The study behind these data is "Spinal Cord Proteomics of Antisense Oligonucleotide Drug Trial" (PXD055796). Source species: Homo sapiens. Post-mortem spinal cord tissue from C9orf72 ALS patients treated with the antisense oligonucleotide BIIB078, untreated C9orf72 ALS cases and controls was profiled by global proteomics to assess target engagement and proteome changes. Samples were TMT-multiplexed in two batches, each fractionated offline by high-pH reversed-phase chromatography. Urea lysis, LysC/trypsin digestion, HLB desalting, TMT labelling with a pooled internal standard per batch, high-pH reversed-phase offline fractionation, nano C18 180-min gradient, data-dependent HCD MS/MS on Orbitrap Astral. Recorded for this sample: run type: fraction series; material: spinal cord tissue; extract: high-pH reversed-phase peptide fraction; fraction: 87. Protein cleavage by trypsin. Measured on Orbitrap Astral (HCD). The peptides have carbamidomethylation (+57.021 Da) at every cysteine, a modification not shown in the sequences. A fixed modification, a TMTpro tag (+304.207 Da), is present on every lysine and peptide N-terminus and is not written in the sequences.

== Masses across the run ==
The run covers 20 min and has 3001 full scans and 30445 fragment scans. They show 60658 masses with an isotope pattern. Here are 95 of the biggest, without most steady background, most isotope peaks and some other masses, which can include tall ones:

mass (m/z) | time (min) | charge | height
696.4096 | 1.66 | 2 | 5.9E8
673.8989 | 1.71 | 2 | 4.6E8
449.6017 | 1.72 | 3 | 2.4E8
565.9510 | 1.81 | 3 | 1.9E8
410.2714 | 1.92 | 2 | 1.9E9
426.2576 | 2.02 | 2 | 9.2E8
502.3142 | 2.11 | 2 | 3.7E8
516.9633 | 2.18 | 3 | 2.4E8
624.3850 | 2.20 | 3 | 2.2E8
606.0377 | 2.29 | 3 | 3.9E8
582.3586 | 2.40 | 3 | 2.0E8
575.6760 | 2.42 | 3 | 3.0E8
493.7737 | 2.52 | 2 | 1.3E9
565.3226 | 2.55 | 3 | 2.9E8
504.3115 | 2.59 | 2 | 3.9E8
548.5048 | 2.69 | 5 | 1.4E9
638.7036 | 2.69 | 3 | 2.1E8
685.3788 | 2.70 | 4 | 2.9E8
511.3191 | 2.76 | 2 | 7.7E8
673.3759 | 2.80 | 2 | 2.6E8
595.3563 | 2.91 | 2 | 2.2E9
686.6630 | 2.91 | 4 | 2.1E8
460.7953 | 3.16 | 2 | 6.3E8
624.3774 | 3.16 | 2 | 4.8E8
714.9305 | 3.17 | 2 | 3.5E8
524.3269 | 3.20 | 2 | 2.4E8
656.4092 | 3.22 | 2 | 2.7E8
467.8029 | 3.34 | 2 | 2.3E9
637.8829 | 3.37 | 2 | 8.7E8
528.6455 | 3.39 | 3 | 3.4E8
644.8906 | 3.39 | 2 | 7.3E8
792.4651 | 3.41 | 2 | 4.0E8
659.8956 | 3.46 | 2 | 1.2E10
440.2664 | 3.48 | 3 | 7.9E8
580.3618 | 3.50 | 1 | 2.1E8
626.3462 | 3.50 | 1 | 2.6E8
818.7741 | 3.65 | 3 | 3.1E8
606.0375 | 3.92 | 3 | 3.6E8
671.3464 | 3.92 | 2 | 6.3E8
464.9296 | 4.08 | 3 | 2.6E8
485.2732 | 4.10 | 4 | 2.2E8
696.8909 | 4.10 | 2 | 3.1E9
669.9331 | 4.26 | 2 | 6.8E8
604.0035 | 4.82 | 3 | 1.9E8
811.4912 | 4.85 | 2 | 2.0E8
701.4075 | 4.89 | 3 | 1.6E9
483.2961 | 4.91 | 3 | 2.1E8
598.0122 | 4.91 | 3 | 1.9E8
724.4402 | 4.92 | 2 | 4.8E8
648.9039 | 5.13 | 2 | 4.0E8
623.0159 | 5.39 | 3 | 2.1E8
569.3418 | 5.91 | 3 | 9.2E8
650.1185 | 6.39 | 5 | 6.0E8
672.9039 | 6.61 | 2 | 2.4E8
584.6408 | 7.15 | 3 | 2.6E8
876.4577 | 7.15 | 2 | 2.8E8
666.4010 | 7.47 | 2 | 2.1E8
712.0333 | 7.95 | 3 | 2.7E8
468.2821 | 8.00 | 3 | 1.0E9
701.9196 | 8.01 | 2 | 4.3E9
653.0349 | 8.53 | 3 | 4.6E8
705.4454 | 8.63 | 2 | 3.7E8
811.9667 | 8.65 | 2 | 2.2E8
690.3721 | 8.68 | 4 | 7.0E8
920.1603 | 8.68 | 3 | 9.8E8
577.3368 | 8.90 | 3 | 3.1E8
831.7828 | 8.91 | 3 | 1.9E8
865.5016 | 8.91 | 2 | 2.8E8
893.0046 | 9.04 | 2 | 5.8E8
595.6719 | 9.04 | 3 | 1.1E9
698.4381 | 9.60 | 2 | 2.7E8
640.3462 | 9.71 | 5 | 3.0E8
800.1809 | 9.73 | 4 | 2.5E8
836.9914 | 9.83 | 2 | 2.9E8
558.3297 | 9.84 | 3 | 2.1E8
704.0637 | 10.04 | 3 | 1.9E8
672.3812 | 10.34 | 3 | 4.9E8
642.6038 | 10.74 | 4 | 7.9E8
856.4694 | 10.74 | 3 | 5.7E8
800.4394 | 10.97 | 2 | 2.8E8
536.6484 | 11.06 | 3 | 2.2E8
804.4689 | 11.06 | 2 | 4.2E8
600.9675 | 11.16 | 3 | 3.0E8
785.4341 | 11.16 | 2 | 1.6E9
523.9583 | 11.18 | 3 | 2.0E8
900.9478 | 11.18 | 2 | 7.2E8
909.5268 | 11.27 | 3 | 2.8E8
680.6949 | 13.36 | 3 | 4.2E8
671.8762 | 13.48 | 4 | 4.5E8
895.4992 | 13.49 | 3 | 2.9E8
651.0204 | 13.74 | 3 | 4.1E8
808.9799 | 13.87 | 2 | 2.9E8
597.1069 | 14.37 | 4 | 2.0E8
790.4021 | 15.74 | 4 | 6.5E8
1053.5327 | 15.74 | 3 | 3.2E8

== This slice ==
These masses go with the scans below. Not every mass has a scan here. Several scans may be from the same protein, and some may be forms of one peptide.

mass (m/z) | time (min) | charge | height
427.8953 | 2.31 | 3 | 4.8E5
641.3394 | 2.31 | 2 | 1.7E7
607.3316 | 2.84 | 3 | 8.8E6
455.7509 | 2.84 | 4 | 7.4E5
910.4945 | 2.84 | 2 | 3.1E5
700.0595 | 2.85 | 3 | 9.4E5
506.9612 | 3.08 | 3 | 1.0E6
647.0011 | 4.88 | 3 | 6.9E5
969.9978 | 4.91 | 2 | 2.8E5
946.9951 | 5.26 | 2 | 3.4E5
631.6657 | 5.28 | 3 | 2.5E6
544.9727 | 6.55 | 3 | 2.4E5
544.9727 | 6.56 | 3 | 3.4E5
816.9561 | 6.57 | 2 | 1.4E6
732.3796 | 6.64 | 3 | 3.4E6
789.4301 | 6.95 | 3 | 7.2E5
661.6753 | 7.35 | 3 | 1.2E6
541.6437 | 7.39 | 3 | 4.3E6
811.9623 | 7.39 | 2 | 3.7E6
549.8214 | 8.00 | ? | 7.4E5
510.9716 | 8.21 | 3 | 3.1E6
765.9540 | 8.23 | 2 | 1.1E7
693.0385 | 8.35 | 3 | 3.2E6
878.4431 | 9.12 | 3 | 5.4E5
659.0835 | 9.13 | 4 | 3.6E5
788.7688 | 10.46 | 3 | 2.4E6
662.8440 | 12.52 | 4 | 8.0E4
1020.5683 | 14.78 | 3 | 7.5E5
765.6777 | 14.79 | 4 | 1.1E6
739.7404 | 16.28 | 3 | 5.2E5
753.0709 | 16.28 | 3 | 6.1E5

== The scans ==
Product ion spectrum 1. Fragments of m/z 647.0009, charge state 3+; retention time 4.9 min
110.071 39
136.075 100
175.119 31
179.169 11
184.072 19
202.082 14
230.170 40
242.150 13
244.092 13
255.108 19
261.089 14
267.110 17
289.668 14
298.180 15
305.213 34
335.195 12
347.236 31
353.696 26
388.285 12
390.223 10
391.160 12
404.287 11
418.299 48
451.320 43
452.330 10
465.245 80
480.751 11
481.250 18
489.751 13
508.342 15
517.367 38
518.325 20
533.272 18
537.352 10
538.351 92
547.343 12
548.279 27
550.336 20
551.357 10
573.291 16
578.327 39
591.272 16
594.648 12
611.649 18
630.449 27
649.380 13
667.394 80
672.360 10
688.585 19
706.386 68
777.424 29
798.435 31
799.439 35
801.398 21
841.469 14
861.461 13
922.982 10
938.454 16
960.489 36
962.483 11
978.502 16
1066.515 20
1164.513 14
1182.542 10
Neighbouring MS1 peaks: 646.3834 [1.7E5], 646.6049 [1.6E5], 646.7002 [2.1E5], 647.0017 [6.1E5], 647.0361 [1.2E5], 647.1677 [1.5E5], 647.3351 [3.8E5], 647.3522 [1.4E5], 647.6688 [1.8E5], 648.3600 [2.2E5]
Best hit: CLQANSYMESK, probability 99%
Peak labels: 136.075: imm(Y), 184.072: int(NS-H2O), 202.082: int(NS), 242.150: int(LQ), 261.089: int(ME), 305.213: cleaved tag, 451.320: y1, 465.245: b1, 481.250: y5 2+, 538.351: y2, 550.336: a2, 578.327: b2, 649.380: y3-H2O, 667.394: y3, 706.386: b3, 777.424: b4, 798.435: y4, 960.489: b6-H2O, 978.502: b6

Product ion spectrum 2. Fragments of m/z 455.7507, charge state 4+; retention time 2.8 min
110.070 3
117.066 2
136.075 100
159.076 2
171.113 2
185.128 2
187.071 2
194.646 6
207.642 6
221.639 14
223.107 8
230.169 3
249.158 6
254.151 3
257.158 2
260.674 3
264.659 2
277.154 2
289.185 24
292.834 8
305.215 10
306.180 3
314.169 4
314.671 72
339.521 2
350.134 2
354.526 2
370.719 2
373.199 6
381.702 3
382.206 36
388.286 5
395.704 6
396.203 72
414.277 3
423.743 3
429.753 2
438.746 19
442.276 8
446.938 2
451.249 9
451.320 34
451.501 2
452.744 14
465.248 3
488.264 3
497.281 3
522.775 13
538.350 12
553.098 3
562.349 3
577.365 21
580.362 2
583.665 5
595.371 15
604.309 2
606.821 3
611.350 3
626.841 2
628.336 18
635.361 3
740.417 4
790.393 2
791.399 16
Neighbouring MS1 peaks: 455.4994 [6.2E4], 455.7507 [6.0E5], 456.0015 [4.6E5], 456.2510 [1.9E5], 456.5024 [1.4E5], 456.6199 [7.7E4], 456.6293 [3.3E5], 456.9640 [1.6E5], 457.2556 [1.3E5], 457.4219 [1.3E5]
Best hit: HADYIASYGSK, probability 99%
Peak labels: 110.070: imm(H), 136.075: imm(Y), 159.076: int(AS), 185.128: int(IA), 187.071: int(AD), 221.639: b1 2+, 249.158: int(YI-CO), 257.158: b2 2+, 260.674: y2-H2O 2+, 277.154: int(YI), 289.185: y3-H2O 2+, 305.215: cleaved tag, 314.671: b3 2+, 350.134: int(ADY), 370.719: y4-H2O 2+, 396.203: b4 2+, 414.277: a1, 442.276: b1, 451.249: prec-H2O 4+, 451.320: y1, 451.501: prec-H2O 4+ iso1, 452.744: b5 2+, 488.264: b6 2+, 522.775: b7-H2O 2+, 538.350: y2, 577.365: y3-H2O, 595.371: y3, 604.309: b8-H2O 2+, 628.336: b3, 740.417: y4-H2O, 791.399: b4

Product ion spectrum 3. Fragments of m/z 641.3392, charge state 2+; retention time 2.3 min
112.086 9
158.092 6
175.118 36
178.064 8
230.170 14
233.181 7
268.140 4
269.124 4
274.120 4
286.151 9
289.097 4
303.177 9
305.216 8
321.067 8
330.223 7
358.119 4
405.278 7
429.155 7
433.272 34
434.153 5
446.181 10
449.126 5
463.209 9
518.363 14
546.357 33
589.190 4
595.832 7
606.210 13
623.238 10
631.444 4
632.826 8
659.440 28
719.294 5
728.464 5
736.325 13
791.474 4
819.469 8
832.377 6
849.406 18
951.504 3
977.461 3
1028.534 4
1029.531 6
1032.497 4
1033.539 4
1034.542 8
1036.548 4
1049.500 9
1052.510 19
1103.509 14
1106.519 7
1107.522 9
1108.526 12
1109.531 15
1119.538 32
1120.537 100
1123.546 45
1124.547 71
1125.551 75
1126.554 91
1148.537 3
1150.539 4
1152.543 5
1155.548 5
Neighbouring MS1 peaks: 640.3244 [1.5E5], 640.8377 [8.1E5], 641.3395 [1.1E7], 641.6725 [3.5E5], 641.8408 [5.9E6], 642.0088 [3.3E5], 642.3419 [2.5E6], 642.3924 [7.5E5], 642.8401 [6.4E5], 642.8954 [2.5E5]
Best hit: QILCCQR, probability 99%
Peak labels: 112.086: imm(R-NH3), 158.092: y1-NH3, 175.118: y1, 286.151: y2-NH3, 303.177: y2, 305.216: cleaved tag, 405.278: a1, 433.272: b1, 434.153: int(LCC), 446.181: y3-NH3, 449.126: int(CCQ), 463.209: y3, 518.363: a2, 546.357: b2, 606.210: y4-NH3, 623.238: y4, 631.444: a3, 632.826: prec-NH3 2+, 659.440: b3, 719.294: y5-NH3, 736.325: y5, 791.474: a4, 819.469: b4, 832.377: y6-NH3, 849.406: y6

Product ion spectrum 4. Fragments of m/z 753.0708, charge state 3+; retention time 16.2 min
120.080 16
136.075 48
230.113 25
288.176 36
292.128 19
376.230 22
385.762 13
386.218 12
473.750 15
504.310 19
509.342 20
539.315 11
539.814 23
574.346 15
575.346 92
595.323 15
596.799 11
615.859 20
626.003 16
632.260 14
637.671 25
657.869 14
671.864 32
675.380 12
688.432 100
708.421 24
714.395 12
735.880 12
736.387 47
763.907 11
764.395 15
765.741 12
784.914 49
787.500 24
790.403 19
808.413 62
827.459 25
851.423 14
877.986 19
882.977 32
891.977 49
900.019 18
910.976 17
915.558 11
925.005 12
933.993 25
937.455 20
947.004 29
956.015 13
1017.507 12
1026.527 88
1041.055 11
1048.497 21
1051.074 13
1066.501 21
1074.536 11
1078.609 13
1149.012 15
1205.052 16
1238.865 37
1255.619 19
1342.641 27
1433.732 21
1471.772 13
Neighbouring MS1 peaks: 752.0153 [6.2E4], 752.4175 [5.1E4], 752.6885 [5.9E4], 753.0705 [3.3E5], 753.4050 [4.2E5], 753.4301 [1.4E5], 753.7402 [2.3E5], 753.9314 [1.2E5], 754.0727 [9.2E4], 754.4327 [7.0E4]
Best hit: AQALVQYLEEPLTQVAAS and a sodium ion in place of a proton (+21.982 Da), position not fixed by the fragments, probability 90%
Peak labels: 136.075: imm(Y), 230.113: y3-H2O, 504.310: b2, 539.315: int(PLTQV), 575.346: b3, 688.432: b4, 787.500: b5, 915.558: b6, 937.455: y9, 1048.497: y10-H2O, 1066.501: y10, 1078.609: b7, 1342.641: y12, 1471.772: b10

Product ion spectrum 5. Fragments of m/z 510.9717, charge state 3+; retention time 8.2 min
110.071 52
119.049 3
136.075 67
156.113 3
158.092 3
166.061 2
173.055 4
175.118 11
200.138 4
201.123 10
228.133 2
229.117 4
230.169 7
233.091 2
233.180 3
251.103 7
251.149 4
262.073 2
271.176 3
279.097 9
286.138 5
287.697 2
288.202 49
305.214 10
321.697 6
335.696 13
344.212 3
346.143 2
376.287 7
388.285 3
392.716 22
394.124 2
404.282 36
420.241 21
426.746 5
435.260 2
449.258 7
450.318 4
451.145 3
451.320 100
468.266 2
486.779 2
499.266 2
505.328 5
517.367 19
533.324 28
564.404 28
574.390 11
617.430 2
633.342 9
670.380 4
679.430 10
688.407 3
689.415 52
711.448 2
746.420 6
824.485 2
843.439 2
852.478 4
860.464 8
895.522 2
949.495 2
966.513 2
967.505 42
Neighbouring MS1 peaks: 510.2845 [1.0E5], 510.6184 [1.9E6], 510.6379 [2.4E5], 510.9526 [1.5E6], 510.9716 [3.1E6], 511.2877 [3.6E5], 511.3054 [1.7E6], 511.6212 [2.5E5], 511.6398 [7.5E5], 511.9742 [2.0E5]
Best hit: VLGDYDIK, probability 99%
Peak labels: 136.075: imm(Y), 173.055: int(GD), 201.123: int(DI-CO), 229.117: int(DI), 251.103: int(DY-CO), 279.097: int(DY), 286.138: int(LGD), 305.214: cleaved tag, 376.287: a1, 394.124: int(DYD), 404.282: b1, 451.145: int(GDYD), 451.320: y1, 499.266: y6-NH3 2+, 517.367: b2, 564.404: y2, 574.390: b3, 679.430: y3, 689.415: b4, 824.485: y4-H2O, 852.478: b5, 949.495: b6-H2O, 967.505: b6
Another precursor seems to contribute: DLHNLMVDLR/3 at m/z 510.62, with 175.118: y1, 288.202: y2, 533.324: b2, 633.342: y5, 670.380: b3, 746.420: y6, 860.464: y7

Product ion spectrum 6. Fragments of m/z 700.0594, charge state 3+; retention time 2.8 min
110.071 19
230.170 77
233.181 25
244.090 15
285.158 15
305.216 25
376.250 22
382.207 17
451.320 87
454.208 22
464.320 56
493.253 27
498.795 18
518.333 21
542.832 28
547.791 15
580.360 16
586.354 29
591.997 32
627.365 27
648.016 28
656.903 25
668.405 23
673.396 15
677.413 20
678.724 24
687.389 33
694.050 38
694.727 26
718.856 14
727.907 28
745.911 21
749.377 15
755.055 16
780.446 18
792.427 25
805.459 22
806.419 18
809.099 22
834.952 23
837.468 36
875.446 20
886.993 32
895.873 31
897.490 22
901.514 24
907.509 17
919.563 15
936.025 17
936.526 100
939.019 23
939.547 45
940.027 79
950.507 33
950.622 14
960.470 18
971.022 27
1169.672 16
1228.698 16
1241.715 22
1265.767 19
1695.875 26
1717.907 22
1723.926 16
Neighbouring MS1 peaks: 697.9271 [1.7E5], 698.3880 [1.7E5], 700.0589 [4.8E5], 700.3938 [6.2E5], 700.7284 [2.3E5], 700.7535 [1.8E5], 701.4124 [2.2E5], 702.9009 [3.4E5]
Best hit: AKFESM(ox)AEEK, probability 90%
Peak labels: 305.216: cleaved tag, 376.250: b1, 382.207: y4-NH3 2+, 451.320: y1, 542.832: b4 2+, 580.360: y2, 586.354: b5 2+, 678.724: prec-CH4SO 3+, 694.050: prec-H2O 3+, 780.446: y4, 950.507: y6-CH4SO

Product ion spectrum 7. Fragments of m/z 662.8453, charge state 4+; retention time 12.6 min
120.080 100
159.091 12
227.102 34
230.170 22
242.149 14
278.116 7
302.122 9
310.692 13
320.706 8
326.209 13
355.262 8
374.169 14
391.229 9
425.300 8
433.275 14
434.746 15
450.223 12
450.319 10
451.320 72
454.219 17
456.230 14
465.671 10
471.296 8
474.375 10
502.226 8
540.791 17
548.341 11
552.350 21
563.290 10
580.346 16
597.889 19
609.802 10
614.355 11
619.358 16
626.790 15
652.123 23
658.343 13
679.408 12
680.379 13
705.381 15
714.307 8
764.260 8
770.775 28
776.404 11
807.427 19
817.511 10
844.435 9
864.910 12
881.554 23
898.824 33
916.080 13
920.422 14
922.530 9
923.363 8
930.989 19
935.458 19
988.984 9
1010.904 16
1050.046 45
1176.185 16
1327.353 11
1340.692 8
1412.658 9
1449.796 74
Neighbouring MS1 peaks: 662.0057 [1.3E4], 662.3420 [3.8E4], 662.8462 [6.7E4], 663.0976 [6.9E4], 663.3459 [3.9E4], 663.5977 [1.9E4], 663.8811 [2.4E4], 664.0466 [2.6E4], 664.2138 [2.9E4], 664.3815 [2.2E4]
Best hit: QFVLQCESDPEFVQWK, probability 90%
Peak labels: 120.080: imm(F), 159.091: imm(W), 310.692: y2-NH3 2+, 433.275: b1, 451.320: y1, 552.350: a2, 580.346: b2, 619.358: y7 2+, 658.343: prec-H2O 4+, 679.408: b3, 864.910: y11 2+, 920.422: y12-NH3 2+

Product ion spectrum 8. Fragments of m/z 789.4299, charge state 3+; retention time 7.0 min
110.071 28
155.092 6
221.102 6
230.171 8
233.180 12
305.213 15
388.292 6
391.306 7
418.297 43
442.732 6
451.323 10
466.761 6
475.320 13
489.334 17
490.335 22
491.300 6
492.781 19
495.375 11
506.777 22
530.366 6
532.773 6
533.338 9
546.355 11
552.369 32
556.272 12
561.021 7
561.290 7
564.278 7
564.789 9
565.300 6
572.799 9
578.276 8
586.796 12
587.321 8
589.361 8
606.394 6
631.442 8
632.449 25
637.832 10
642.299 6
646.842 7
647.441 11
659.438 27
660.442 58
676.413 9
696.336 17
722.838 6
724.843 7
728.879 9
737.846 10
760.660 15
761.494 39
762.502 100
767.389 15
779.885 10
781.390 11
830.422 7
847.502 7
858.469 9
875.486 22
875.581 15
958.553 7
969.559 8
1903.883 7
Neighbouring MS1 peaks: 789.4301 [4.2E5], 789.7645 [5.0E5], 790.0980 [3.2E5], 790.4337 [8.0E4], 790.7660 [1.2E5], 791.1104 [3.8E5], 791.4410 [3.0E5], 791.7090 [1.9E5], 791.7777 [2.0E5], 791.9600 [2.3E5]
Best hit: VANR(cit)EHCFDGIPITK, probability 80% / VAN(deam)REHCFDGIPITK, probability 5%
Peak labels for the leading candidate: 110.071: imm(H), 305.213: cleaved tag, 451.323: y1, 475.320: b2, 506.777: b6 2+, 552.369: y2, 578.276: b7-NH3 2+, 586.796: b7 2+, 589.361: b3, 647.441: y3-H2O, 737.846: b10-NH3 2+, 762.502: y4, 858.469: b5-NH3, 875.486: b5, 875.581: y5

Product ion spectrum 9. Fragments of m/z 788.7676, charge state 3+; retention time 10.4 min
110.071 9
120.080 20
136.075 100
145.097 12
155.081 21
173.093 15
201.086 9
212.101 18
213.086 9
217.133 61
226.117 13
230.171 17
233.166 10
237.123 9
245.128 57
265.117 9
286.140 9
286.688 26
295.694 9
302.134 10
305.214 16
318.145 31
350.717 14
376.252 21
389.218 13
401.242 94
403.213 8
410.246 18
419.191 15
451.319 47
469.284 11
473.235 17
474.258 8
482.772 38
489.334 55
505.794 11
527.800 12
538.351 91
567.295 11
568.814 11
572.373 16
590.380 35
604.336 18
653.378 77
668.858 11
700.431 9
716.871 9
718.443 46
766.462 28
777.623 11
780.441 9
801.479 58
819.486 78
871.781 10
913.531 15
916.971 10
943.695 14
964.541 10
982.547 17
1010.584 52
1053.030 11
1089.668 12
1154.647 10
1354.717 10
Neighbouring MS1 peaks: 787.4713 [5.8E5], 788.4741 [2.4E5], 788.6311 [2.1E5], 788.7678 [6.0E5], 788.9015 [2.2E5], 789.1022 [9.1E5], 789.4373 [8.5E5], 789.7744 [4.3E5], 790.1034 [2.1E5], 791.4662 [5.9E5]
Best hit: ALTQTYATAEPFIDSK, probability 99%
Peak labels: 120.080: imm(F), 136.075: imm(Y), 145.097: int(AT-CO), 155.081: int(AT-H2O), 173.093: int(AT), 201.086: int(AE), 217.133: int(PF-CO), 237.123: int(TY-CO), 245.128: int(PF), 265.117: int(TY), 302.134: int(TAE), 305.214: cleaved tag, 376.252: b1, 451.319: y1, 473.235: int(PFID), 489.334: b2, 505.794: y6 2+, 538.351: y2, 572.373: b3-H2O, 590.380: b3, 653.378: y3, 700.431: b4-H2O, 718.443: b4, 766.462: y4, 801.479: b5-H2O, 819.486: b5, 913.531: y5, 964.541: b6-H2O, 982.547: b6, 1010.584: y6, 1154.647: b8, 1354.717: b10

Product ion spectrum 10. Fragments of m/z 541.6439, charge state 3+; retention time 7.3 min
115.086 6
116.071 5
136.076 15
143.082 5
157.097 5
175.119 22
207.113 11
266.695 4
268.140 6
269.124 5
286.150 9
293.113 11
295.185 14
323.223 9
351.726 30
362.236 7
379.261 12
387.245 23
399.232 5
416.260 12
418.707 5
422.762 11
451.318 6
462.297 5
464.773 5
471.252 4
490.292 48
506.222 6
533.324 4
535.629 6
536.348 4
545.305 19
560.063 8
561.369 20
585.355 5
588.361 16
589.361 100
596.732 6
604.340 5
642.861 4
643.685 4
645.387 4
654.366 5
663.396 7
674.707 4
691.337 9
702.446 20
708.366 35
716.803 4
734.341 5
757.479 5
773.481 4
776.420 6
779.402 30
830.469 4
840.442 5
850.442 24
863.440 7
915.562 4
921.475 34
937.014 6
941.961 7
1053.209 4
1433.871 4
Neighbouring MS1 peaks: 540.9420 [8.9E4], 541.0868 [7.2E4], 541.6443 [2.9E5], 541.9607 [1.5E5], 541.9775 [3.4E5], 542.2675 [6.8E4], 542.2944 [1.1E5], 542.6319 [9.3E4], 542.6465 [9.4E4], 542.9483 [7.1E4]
Best hit: GQVLAAAYELQR, probability 99%
Peak labels: 115.086: int(AA-CO), 136.076: imm(Y), 143.082: int(AA), 175.119: y1, 286.150: y2-NH3, 293.113: int(YE), 362.236: b1, 399.232: y3-NH3, 416.260: y3, 462.297: a2, 490.292: b2, 545.305: y4, 561.369: a3, 589.361: b3, 691.337: y5-NH3, 702.446: b4, 708.366: y5, 773.481: b5, 779.402: y6, 850.442: y7, 915.562: b7, 921.475: y8

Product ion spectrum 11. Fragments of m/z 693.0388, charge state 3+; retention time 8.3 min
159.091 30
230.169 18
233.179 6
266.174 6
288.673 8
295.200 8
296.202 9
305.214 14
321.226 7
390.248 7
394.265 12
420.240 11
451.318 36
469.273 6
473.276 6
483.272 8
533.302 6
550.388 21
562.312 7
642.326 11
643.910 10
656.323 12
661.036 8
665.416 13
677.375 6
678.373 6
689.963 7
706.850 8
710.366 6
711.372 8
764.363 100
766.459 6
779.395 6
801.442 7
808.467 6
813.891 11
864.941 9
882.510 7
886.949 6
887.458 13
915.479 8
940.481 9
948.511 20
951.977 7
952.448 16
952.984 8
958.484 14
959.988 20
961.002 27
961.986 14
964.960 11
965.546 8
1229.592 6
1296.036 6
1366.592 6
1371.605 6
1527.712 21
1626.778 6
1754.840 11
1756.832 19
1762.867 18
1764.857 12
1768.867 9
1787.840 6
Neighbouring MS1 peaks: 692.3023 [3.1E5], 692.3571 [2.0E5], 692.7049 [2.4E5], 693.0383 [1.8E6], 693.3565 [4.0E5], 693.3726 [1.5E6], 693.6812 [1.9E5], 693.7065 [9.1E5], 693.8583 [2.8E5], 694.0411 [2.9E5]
Best hit: DRLEFWCTDVK, probability 99%
Peak labels: 159.091: imm(W), 288.673: b2 2+, 305.214: cleaved tag, 420.240: b1, 451.318: y1, 483.272: b5 2+, 550.388: y2, 656.323: b7 2+, 665.416: y3, 706.850: b8 2+, 764.363: b9 2+, 766.459: y4, 801.442: b4-NH3, 813.891: b10 2+, 948.511: b5-NH3, 965.546: b5, 1527.712: b9, 1626.778: b10

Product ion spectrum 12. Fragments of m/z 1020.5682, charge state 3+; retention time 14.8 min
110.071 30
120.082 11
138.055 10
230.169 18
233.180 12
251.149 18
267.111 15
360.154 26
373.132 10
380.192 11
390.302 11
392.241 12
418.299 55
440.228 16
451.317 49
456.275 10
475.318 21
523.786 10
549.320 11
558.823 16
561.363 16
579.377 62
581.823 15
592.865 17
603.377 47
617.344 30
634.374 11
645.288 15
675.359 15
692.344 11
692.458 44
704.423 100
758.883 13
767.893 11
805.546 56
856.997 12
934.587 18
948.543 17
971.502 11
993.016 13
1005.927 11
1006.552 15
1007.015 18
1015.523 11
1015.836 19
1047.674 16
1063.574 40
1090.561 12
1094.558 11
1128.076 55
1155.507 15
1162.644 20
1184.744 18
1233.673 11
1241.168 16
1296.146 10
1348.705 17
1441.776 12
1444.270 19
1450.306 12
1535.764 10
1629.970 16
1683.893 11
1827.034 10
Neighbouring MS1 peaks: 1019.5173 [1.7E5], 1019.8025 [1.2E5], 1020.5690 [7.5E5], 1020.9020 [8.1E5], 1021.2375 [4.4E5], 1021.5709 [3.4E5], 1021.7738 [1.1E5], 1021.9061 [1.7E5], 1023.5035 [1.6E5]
Best hit: LGQTPFDVADEGLVEHLELLQK, probability 99%
Peak labels: 110.071: imm(H), 120.082: imm(F), 251.149: int(HL), 267.111: int(EH), 360.154: int(PFD), 373.132: int(ADEG), 380.192: int(EHL), 390.302: a1, 418.299: b1, 451.317: y1, 475.318: b2, 561.363: y2-H2O, 579.377: y2, 592.865: y7 2+, 603.377: b3, 645.288: int(PFDVAD), 692.458: y3, 704.423: b4, 805.546: y4, 934.587: y5, 948.543: b6, 1007.015: b16 2+, 1047.674: y6, 1063.574: b7, 1128.076: b18 2+, 1162.644: b8, 1184.744: y7, 1233.673: b9, 1241.168: b20 2+, 1348.705: b10, 1827.034: y13

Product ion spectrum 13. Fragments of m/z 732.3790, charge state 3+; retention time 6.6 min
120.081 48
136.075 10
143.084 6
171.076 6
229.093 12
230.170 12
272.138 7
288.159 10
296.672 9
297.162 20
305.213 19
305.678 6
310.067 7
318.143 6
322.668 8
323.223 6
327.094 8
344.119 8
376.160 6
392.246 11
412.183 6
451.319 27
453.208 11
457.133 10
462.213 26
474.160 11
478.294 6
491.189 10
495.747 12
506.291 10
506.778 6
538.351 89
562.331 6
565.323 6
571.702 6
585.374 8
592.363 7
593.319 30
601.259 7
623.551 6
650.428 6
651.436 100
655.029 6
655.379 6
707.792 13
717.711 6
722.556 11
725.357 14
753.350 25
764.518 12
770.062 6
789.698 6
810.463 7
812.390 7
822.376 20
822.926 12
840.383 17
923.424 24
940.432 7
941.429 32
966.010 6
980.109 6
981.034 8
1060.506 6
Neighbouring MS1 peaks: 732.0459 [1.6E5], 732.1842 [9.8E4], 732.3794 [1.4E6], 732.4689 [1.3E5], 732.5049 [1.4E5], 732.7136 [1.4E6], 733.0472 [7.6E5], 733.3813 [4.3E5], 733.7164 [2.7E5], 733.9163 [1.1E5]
Best hit: SNSCSTFNNDILSK, probability 99%
Peak labels: 120.081: imm(F), 229.093: int(NN), 305.213: cleaved tag, 344.119: int(NND), 376.160: int(FNN), 392.246: b1, 451.319: y1, 478.294: a2, 491.189: int(FNND), 506.291: b2, 538.351: y2, 565.323: a3, 593.319: b3, 651.436: y3, 725.357: a4, 753.350: b4, 764.518: y4, 812.390: a5, 822.376: b5-H2O, 840.383: b5, 923.424: b6-H2O, 941.429: b6

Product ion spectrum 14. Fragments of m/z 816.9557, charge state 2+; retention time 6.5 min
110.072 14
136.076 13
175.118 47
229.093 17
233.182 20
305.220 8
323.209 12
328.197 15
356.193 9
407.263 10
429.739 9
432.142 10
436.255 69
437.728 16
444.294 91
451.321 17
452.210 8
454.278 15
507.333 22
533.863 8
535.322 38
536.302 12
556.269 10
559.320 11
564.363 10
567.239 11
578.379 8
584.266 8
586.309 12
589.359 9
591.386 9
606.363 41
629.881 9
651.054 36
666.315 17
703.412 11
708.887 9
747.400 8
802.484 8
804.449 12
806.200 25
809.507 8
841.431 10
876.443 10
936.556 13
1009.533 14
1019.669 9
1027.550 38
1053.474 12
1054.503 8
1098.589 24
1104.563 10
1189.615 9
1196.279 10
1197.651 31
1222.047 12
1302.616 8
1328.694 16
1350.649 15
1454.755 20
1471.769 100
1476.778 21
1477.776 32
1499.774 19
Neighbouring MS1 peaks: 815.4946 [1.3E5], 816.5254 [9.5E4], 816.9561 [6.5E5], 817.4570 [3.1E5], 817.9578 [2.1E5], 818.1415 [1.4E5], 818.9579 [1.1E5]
Best hit: MVAPVTGNDVGIR, probability 99%
Peak labels: 175.118: y1, 328.197: y3-NH3, 436.255: b1, 444.294: y4, 507.333: a2, 535.322: b2, 559.320: y5, 584.266: int(PVTGND), 606.363: b3, 703.412: b4, 802.484: b5, 1009.533: y10-H2O, 1027.550: y10, 1098.589: y11, 1189.615: b9, 1197.651: y12, 1328.694: b11-NH3

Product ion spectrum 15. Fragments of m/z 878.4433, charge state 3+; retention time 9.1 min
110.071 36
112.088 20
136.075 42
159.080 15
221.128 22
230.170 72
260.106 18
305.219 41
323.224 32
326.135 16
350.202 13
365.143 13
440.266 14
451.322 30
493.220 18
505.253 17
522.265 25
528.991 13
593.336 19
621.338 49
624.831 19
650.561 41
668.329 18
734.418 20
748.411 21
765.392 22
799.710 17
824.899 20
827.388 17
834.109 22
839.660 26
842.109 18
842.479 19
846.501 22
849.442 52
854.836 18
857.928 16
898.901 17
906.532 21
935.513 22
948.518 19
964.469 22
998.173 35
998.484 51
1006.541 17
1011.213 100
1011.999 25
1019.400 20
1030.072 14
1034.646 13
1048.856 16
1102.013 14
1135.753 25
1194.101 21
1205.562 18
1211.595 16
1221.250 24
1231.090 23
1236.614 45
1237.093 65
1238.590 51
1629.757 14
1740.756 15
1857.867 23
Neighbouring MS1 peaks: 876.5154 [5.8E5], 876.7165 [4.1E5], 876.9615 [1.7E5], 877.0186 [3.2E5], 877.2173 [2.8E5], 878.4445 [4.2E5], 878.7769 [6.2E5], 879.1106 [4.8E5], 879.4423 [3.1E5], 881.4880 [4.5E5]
Best hit: GCVLDVCMGGGDRDILCK, probability 90%
Peak labels: 112.088: imm(R-NH3), 451.322: y1, 522.265: b2, 593.336: a3, 621.338: b3, 734.418: b4, 849.442: b5, 898.901: b14 2+, 935.513: y5-NH3, 948.518: b6, 998.484: y15-NH3 2+, 1011.999: b16 2+

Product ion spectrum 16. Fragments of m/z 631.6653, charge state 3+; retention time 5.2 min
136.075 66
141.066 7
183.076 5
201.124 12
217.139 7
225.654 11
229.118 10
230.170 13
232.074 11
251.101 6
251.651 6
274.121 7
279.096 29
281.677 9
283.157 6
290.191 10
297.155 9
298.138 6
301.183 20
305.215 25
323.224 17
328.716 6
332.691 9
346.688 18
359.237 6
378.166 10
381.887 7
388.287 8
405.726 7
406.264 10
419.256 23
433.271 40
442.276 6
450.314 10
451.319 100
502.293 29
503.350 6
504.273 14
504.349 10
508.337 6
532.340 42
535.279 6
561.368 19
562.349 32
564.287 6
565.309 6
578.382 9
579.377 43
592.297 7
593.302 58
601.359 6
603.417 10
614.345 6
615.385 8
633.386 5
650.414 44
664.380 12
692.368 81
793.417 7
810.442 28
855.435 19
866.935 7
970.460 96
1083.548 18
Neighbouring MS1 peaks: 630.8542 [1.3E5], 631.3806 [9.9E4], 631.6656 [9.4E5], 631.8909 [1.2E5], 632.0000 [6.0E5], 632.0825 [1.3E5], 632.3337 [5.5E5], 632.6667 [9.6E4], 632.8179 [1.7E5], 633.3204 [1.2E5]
Best hit: QCVYDLCAQK, probability 99%
Peak labels: 136.075: imm(Y), 201.124: int(DL-CO), 229.118: int(DL), 232.074: int(CA), 251.101: int(YD-CO), 274.121: int(LC), 279.096: int(YD), 281.677: y2-NH3 2+, 290.191: y2 2+, 305.215: cleaved tag, 378.166: int(VYD), 405.726: y4 2+, 433.271: b1, 451.319: y1, 561.368: y2-H2O, 562.349: y2-NH3, 565.309: a2, 579.377: y2, 593.302: b2, 633.386: y3-NH3, 650.414: y3, 664.380: a3, 692.368: b3, 793.417: y4-NH3, 810.442: y4, 855.435: b4, 970.460: b5, 1083.548: b6

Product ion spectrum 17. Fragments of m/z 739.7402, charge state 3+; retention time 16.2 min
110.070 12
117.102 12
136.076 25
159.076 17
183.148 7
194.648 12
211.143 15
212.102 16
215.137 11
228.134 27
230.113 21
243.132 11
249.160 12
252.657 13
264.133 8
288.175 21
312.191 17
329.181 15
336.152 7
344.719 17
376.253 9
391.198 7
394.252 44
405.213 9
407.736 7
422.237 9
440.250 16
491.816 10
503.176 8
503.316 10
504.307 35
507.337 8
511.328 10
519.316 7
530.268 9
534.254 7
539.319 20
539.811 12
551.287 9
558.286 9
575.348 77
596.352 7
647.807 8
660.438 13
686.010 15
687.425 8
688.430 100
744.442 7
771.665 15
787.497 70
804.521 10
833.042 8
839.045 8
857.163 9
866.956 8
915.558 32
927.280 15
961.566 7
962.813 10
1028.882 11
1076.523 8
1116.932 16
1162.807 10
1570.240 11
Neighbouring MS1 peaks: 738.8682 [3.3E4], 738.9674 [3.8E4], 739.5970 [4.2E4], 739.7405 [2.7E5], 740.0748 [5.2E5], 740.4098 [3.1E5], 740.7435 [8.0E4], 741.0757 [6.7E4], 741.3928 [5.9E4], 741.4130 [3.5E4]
Compared with scan 4, the neutral mass is about 39.99 Da lighter. Recurring here: that scan's b2, b3, b4, b5 and b6.
Best hit: AQALVQYLEEPLTQVAAS(-h2o), probability 80%
Peak labels: 136.076: imm(Y), 159.076: y2, 183.148: int(PL-CO), 211.143: int(PL), 212.102: y3-H2O, 215.137: int(LT), 228.134: int(VQ), 230.113: y3, 243.132: int(LE), 312.191: int(PLT), 329.181: y4, 376.253: b1, 391.198: int(VQY), 405.213: int(QYL), 440.250: int(PLTQ), 504.307: b2, 534.254: int(QYLE), 539.319: int(PLTQV), 558.286: y6, 575.348: b3, 660.438: a4, 688.430: b4, 787.497: b5, 915.558: b6

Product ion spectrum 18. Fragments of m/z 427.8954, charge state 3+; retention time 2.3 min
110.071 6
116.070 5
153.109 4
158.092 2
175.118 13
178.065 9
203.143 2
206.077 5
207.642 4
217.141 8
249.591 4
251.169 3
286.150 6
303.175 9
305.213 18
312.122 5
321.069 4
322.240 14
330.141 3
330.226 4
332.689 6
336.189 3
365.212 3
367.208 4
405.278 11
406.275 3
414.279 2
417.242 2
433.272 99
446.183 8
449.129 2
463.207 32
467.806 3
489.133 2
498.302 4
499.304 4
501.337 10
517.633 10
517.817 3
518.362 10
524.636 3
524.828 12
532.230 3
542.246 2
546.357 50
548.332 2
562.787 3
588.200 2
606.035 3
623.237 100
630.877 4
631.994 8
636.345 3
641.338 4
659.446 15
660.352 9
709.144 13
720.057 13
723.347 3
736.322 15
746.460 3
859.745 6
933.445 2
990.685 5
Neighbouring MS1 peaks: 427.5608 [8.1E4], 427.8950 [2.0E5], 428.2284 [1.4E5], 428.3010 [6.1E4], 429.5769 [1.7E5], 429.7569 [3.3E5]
The same neutral mass as scan 3, at another charge and at about the same time. Shared peaks include that scan's b1, b2, b3, y1, y2, y3, y4 and y5.
Best hit: QILCCQR, probability 99%
Peak labels: 158.092: y1-NH3, 175.118: y1, 286.150: y2-NH3, 303.175: y2, 305.213: cleaved tag, 312.122: y4 2+, 321.069: int(CC), 405.278: a1, 433.272: b1, 446.183: y3-NH3, 449.129: int(CCQ), 463.207: y3, 518.362: a2, 546.357: b2, 623.237: y4, 641.338: prec 2+, 659.446: b3, 736.322: y5

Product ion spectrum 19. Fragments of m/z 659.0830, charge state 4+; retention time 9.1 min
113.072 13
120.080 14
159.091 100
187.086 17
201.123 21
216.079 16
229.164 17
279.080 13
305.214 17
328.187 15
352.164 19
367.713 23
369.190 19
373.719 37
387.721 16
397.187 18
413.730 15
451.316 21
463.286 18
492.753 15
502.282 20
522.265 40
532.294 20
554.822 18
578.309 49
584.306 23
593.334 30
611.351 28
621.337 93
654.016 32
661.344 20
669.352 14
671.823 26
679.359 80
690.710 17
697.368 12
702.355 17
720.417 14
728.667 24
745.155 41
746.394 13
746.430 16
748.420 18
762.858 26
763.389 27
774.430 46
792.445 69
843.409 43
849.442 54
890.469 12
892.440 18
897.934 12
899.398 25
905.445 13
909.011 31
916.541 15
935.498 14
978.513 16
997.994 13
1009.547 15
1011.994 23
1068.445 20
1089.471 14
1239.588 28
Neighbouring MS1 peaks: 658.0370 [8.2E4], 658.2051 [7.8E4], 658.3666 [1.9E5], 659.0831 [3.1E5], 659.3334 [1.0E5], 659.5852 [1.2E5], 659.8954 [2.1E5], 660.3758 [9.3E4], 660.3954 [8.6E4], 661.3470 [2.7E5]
The same neutral mass as scan 15, in a different charge state and at about the same time. Shared peaks include scan 15's b2, b3, b5, b16 2+ and y1.
Best hit: GCVLDVCMGGGDRDILCK, probability 99%
Peak labels: 305.214: cleaved tag, 328.187: int(VLD), 451.316: y1, 522.265: b2, 554.822: y6 2+, 593.334: a3, 611.351: y2, 621.337: b3, 669.352: y9 2+, 763.389: y11 2+, 843.409: y12 2+, 849.442: b5, 997.994: y15-H2O 2+, 1011.994: b16 2+, 1239.588: b8

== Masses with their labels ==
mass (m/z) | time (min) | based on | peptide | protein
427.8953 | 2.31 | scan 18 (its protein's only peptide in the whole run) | QILCCQR | LPAR1 (rests on one peptide)
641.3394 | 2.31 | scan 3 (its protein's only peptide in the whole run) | QILCCQR | LPAR1 (rests on one peptide)
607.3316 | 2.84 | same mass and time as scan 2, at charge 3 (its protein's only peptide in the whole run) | HADYIASYGSK | RABGGTB (rests on one peptide)
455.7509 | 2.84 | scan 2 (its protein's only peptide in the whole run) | HADYIASYGSK | RABGGTB (rests on one peptide)
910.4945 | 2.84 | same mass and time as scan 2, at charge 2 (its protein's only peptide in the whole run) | HADYIASYGSK | RABGGTB (rests on one peptide)
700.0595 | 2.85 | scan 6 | AKFESM(ox)AEEK | HCLS1
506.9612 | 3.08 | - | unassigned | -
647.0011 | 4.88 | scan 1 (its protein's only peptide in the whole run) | CLQANSYMESK | CMC4 (rests on one peptide)
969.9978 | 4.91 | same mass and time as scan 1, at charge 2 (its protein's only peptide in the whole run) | CLQANSYMESK | CMC4 (rests on one peptide)
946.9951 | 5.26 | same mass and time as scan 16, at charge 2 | QCVYDLCAQK | FCGBP
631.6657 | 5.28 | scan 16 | QCVYDLCAQK | FCGBP
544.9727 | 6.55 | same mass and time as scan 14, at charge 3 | MVAPVTGNDVGIR | SDCBP
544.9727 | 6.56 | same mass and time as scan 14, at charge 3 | MVAPVTGNDVGIR | SDCBP
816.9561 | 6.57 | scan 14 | MVAPVTGNDVGIR | SDCBP
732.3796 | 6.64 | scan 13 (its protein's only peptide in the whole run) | SNSCSTFNNDILSK | NCOA7 (rests on one peptide)
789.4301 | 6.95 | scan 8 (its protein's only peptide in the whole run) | VANR(cit)EHCFDGIPITK (site uncertain) | CORO2B (rests on one peptide)
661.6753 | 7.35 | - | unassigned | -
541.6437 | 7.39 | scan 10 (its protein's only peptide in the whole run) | GQVLAAAYELQR | SPTBN2 (rests on one peptide)
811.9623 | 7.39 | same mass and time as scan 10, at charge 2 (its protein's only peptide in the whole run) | GQVLAAAYELQR | SPTBN2 (rests on one peptide)
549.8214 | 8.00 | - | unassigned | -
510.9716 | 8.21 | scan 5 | VLGDYDIK | SYN2
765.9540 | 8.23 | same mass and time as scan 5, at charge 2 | VLGDYDIK | SYN2
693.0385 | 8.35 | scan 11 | DRLEFWCTDVK | PSMD13
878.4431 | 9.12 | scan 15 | GCVLDVCMGGGDRDILCK | FCGBP
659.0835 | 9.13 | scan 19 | GCVLDVCMGGGDRDILCK | FCGBP
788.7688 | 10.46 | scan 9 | ALTQTYATAEPFIDSK | SYN2
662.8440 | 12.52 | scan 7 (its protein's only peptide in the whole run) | QFVLQCESDPEFVQWK | GRK3 (rests on one peptide)
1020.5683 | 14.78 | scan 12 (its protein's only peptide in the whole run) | LGQTPFDVADEGLVEHLELLQK | PPP1R12B (rests on one peptide)
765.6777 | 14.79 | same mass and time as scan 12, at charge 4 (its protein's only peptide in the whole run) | LGQTPFDVADEGLVEHLELLQK | PPP1R12B (rests on one peptide)
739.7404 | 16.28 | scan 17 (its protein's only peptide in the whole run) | AQALVQYLEEPLTQVAAS(-h2o) (uncertain) | LAMTOR2, if the peptide is right (rests on one peptide)
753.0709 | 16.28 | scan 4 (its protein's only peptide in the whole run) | AQALVQYLEEPLTQVAAS, carrying a sodium ion in place of a proton (+21.982 Da) at an undetermined site | LAMTOR2 (rests on one peptide)

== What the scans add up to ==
- Scans 5 and 9: 2 peptides of Synapsin-2 (SYN2, Q92777). These scans cover residues 135-142 and 296-311 of its 582 residues.
- Scans 15, 16 and 19: 2 peptides of IgGFc-binding protein (FCGBP, Q9Y6R7). These scans cover residues 1904-1921 and 5075-5084 of its 5405 residues.